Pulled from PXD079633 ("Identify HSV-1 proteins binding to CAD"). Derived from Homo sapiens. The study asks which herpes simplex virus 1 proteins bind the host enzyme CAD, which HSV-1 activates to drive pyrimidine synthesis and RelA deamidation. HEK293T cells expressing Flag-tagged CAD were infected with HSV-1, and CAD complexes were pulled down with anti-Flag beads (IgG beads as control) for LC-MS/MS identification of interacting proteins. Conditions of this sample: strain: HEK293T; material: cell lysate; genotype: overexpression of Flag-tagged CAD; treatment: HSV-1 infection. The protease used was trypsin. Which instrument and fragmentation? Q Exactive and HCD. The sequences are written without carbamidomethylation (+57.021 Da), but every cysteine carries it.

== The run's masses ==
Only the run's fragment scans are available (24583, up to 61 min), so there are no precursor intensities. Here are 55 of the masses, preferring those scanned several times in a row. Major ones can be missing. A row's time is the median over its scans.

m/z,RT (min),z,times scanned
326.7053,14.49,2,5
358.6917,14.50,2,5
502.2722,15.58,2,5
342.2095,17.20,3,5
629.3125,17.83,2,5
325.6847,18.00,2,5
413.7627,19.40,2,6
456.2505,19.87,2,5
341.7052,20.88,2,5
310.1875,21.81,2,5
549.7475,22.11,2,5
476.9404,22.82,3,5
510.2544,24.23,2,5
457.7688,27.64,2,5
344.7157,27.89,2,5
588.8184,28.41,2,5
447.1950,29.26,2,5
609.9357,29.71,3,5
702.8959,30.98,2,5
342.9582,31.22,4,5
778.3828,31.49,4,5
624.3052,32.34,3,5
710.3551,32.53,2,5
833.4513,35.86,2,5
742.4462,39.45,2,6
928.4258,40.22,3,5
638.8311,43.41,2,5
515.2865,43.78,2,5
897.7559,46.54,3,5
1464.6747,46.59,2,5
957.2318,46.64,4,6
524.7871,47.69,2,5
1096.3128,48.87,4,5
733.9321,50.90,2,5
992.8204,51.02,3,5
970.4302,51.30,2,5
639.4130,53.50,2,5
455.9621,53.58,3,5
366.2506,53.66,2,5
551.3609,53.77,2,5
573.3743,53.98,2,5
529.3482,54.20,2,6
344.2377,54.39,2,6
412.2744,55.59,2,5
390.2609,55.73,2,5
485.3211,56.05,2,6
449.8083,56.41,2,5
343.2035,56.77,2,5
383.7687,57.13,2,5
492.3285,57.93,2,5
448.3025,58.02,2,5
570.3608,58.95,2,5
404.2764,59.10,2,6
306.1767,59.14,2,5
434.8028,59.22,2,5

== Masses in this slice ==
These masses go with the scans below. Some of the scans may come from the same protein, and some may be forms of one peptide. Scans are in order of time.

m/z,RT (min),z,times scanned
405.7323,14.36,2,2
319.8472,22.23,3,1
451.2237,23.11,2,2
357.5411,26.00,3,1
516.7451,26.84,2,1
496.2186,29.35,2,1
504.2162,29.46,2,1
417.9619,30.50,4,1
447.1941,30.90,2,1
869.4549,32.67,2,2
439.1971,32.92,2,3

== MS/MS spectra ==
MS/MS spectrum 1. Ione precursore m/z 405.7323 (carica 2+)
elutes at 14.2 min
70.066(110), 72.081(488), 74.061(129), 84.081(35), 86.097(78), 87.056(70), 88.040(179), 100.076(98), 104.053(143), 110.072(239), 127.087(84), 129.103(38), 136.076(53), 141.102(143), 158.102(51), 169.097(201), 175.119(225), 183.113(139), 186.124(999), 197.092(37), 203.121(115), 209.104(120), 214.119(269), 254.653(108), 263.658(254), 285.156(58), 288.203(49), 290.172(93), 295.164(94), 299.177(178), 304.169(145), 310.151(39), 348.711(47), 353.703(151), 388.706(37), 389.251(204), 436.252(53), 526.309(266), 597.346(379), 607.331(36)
Leading candidate: NVAHTLR
Conf.: 99%
Other candidates: nothing close
From: Multifunctional protein CAD (CAD, P27708)
Peak assignments:
72.081	immonium V
74.061	immonium T
86.097	immonium L/I
87.056	a1
110.072	immonium H
175.119	y1
186.124	a2
197.092	b2-NH3
209.104	internal AH
214.119	b2
254.653	y4-H2O++
263.658	y4++
285.156	b3
288.203	y2
290.172	y5-H2O++
299.177	y5++
310.151	internal AHT
348.711	y6++
389.251	y3
526.309	y4
597.346	y5

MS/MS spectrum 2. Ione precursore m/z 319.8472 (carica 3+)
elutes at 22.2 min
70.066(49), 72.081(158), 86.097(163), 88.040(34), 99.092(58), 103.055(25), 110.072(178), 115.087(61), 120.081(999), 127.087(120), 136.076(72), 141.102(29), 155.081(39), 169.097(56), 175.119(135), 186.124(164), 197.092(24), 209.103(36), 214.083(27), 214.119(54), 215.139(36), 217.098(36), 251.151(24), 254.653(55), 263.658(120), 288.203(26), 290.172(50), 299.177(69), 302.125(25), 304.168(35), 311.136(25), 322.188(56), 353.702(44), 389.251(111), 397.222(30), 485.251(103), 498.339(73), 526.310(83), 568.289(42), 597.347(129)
Compared with scan 1, this peptide measures about 147.07 Da heavier. The peaks in common include that scan's y1, y2, y3, y4, y4++, y5 and y5++.
Leading candidate: FNVAHTLR
Conf.: 99%
Other candidates: nothing close
From: Multifunctional protein CAD (CAD, P27708)
Peak assignments:
72.081	immonium V
86.097	immonium L/I
110.072	immonium H
120.081	immonium F
175.119	y1
186.124	y3-H2O++
209.103	internal AH
214.119	internal NV
215.139	internal TL
254.653	y4-H2O++
263.658	y4++
288.203	y2
290.172	y5-H2O++
299.177	y5++
389.251	y3
397.222	y7-NH3++
526.310	y4
597.347	y5

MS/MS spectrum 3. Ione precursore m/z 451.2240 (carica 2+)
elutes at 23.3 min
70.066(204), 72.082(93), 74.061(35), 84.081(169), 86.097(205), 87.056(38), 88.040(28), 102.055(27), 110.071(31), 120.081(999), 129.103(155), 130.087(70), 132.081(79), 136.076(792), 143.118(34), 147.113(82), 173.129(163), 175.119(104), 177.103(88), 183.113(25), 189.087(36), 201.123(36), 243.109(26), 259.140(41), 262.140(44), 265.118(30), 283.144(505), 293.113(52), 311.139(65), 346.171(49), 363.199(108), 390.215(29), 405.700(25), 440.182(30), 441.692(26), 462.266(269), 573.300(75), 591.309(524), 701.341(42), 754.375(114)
Leading candidate: FYEVSTR
Conf.: 98%
Other candidates: nothing close
From: Multifunctional protein CAD (CAD, P27708)
Peak assignments:
72.082	immonium V
74.061	immonium T
102.055	immonium E
120.081	immonium F
136.076	immonium Y
175.119	y1
189.087	internal ST
259.140	y2-NH3
265.118	internal YE-CO
283.144	a2
293.113	internal YE
311.139	b2
346.171	y3-NH3
363.199	y3
440.182	b3
462.266	y4
573.300	y5-H2O
591.309	y5
754.375	y6

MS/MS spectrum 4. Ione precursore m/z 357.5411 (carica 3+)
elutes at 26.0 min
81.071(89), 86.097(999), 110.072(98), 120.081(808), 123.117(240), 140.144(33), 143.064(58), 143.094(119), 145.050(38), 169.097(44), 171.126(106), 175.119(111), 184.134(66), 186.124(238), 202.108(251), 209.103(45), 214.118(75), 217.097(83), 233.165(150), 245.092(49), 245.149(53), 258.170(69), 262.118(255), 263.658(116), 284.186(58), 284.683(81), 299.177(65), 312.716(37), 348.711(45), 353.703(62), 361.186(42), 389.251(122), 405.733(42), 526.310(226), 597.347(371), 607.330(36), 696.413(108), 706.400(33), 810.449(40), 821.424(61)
Against scan 2, the neutral mass is about 113.08 Da heavier. The peaks in common include scan 2's y1, y3, y4, y4++, y5 and y5++.
Leading candidate: LFNVAHTLR
Conf.: 99%
Other candidates: nothing close
From: Multifunctional protein CAD (CAD, P27708)
Peak assignments:
86.097	immonium L/I
110.072	immonium H
120.081	immonium F
175.119	y1
186.124	y3-H2O++
209.103	internal AH
214.118	internal NV
233.165	a2
262.118	internal FN
263.658	y4++
299.177	y5++
348.711	y6++
361.186	internal FNV
389.251	y3
405.733	y7++
526.310	y4
597.347	y5
696.413	y6

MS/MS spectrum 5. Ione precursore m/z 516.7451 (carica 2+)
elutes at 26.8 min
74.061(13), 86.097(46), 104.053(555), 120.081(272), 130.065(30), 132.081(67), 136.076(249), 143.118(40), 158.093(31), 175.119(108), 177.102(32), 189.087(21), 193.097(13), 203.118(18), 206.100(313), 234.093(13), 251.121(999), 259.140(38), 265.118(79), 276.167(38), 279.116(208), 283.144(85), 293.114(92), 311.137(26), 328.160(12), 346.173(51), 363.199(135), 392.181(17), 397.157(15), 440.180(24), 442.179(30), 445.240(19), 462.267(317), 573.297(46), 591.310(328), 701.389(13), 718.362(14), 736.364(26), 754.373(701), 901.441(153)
Compared with scan 3, this peptide measures about 131.04 Da heavier. Shared peaks include scan 3's y1, y3, y4, y5 and y6. Moved by the same mass: scan 3's b2 to 442.179 (b3 here).
Leading candidate: MFYEVSTR
Conf.: 99%
Other candidates: nothing close
From: Multifunctional protein CAD (CAD, P27708)
Peak assignments:
74.061	immonium T
104.053	immonium M
120.081	immonium F
136.076	immonium Y
158.093	y1-NH3
175.119	y1
189.087	internal ST
251.121	a2
259.140	y2-NH3
265.118	internal YE-CO
276.167	y2
279.116	b2
283.144	internal FY-CO
293.114	internal YE
311.137	internal FY
346.173	y3-NH3
363.199	y3
392.181	internal YEV
440.180	internal FYE
442.179	b3
445.240	y4-NH3
462.267	y4
573.297	y5-H2O
591.310	y5
736.364	y6-H2O
754.373	y6
901.441	y7

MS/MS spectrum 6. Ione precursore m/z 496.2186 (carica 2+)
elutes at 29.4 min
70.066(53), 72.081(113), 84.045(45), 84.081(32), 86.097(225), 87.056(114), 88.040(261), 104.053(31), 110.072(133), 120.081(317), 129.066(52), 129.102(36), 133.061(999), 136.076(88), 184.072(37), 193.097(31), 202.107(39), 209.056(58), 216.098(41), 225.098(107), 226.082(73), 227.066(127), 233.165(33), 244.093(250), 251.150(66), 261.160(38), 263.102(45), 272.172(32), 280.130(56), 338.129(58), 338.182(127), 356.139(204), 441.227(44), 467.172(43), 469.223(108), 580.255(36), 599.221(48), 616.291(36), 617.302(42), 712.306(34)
Leading candidate: DQMSHLFN
Conf.: 98%
Other candidates: nothing close
From: Multifunctional protein CAD (CAD, P27708)
Peak assignments:
84.045	immonium Q-NH3
86.097	immonium L/I
87.056	immonium N
88.040	a1
104.053	immonium M
110.072	immonium H
120.081	immonium F
133.061	y1
216.098	a2
225.098	internal SH
226.082	b2-H2O
227.066	b2-NH3
233.165	internal LF-CO
244.093	b2
251.150	internal HL
261.160	internal LF
263.102	y2-NH3
280.130	y2
338.129	internal MSH-H2O
338.182	internal SHL
356.139	internal MSH
469.223	internal MSHL
599.221	b5
617.302	y5
712.306	b6

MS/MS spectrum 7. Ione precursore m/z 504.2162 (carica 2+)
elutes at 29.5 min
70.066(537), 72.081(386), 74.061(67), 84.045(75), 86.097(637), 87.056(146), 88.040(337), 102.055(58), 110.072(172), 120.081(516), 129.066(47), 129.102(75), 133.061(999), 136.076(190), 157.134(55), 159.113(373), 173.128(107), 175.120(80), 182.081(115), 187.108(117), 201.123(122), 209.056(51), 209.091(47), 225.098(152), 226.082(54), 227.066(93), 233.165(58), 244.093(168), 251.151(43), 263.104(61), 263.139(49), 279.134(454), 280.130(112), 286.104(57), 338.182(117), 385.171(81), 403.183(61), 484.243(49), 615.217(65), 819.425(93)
Compared with scan 6, this peptide measures about 16.00 Da heavier. Shared peaks include scan 6's b2, y1 and y2. Shifted by that mass: scan 6's b5 to 615.217.
Leading candidate: DQM(ox)SHLFN
Conf.: 98%
Other candidates: nothing close
From: Multifunctional protein CAD (CAD, P27708)
Peak assignments:
84.045	immonium Q-NH3
86.097	immonium L/I
87.056	immonium N
88.040	a1
110.072	immonium H
120.081	immonium F
133.061	y1
225.098	internal SH
226.082	b2-H2O
227.066	b2-NH3
244.093	b2
251.151	internal HL
263.104	y2-NH3
280.130	y2
338.182	internal SHL
615.217	b5

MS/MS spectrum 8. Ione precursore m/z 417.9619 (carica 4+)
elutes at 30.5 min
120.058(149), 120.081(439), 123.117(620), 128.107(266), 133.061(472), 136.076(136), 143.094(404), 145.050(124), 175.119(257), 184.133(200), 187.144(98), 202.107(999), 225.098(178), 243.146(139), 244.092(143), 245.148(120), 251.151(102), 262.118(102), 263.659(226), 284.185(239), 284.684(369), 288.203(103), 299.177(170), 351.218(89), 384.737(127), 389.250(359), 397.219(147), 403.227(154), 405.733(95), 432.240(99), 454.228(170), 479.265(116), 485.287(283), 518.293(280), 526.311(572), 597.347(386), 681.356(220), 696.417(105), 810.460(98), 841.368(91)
Against scan 4, this peptide measures about 598.22 Da heavier. Recurring here: that scan's y1, y3, y4, y4++, y5, y5++, y6 and y7++.
Leading candidate: DQMSHLFNVAHTLR
Conf.: 99%
Other candidates: nothing close
From: Multifunctional protein CAD (CAD, P27708)
Peak assignments:
120.081	immonium F
175.119	y1
244.092	b2
263.659	y4++
288.203	y2
299.177	y5++
389.250	y3
397.219	y7-NH3++
403.227	y10+++
405.733	y7++
432.240	y11+++
479.265	y8++
526.311	y4
597.347	y5
696.417	y6
810.460	y7
841.368	b7-H2O

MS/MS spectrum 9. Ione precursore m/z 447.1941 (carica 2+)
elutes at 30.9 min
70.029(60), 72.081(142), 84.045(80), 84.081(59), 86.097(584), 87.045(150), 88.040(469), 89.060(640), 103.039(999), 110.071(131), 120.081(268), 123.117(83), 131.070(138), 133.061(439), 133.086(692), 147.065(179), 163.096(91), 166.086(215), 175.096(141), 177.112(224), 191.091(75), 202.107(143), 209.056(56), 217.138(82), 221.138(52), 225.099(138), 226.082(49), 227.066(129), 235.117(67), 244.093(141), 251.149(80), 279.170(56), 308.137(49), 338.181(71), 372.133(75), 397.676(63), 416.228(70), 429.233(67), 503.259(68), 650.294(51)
Leading candidate: DQM(ox)SHLF
Conf.: 90%
Other candidates: nothing close
From: Multifunctional protein CAD (CAD, P27708)
Peak assignments:
84.045	immonium Q-NH3
86.097	immonium L/I
88.040	a1
110.071	immonium H
120.081	immonium F
166.086	y1
226.082	b2-H2O
227.066	b2-NH3
244.093	b2
279.170	y2
338.181	internal SHL
372.133	internal M(ox)SH
416.228	y3
503.259	y4
650.294	y5

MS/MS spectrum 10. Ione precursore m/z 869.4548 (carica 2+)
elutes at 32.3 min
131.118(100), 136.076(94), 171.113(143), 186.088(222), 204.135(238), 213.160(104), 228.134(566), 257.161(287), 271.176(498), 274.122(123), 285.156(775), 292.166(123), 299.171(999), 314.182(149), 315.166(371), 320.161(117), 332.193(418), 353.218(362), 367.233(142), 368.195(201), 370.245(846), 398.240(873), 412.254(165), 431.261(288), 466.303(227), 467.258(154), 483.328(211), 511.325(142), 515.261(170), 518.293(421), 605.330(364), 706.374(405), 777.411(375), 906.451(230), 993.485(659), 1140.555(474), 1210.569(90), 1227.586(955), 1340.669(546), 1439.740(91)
Leading candidate: unassigned

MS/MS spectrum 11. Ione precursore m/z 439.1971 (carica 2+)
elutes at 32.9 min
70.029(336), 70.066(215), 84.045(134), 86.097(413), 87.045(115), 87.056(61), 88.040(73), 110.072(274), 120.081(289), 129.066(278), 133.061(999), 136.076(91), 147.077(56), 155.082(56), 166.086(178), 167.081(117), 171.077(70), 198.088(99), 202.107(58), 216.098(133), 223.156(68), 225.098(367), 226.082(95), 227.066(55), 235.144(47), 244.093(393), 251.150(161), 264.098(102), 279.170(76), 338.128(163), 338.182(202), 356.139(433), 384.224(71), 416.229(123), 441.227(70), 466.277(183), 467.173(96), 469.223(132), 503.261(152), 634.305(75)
Relative to scan 9, the neutral mass is about 15.99 Da lighter. The peaks in common include scan 9's b2, y1, y2, y3 and y4. Shifted by that mass: that scan's y5 to 634.305.
Leading candidate: DQMSHLF
Conf.: 99%
Other candidates: nothing close
From: Multifunctional protein CAD (CAD, P27708)
Peak assignments:
84.045	immonium Q-NH3
86.097	immonium L/I
88.040	a1
110.072	immonium H
120.081	immonium F
166.086	y1
216.098	a2
226.082	b2-H2O
227.066	b2-NH3
244.093	b2
279.170	y2
338.128	internal MSH-H2O
338.182	internal SHL
356.139	internal MSH
416.229	y3
469.223	internal MSHL
503.261	y4
634.305	y5

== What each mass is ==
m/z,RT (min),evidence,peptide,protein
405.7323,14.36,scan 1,NVAHTLR,CAD
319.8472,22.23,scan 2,FNVAHTLR,CAD
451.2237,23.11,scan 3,FYEVSTR,CAD
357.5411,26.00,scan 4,LFNVAHTLR,CAD
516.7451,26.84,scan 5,MFYEVSTR,CAD
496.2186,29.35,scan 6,DQMSHLFN,CAD
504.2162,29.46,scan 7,DQM(ox)SHLFN,CAD
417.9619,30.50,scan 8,DQMSHLFNVAHTLR,CAD
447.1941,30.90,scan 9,DQM(ox)SHLF,CAD
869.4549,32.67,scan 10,not assigned,-
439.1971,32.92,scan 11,DQMSHLF,CAD

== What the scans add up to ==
- Scans 1, 2, 3, 4, 5, 6, 7, 8, 9 and 11: 8 peptides of Multifunctional protein CAD (CAD, P27708). These scans cover residues 1935-1948 and 1968-1975 of its 2225 residues.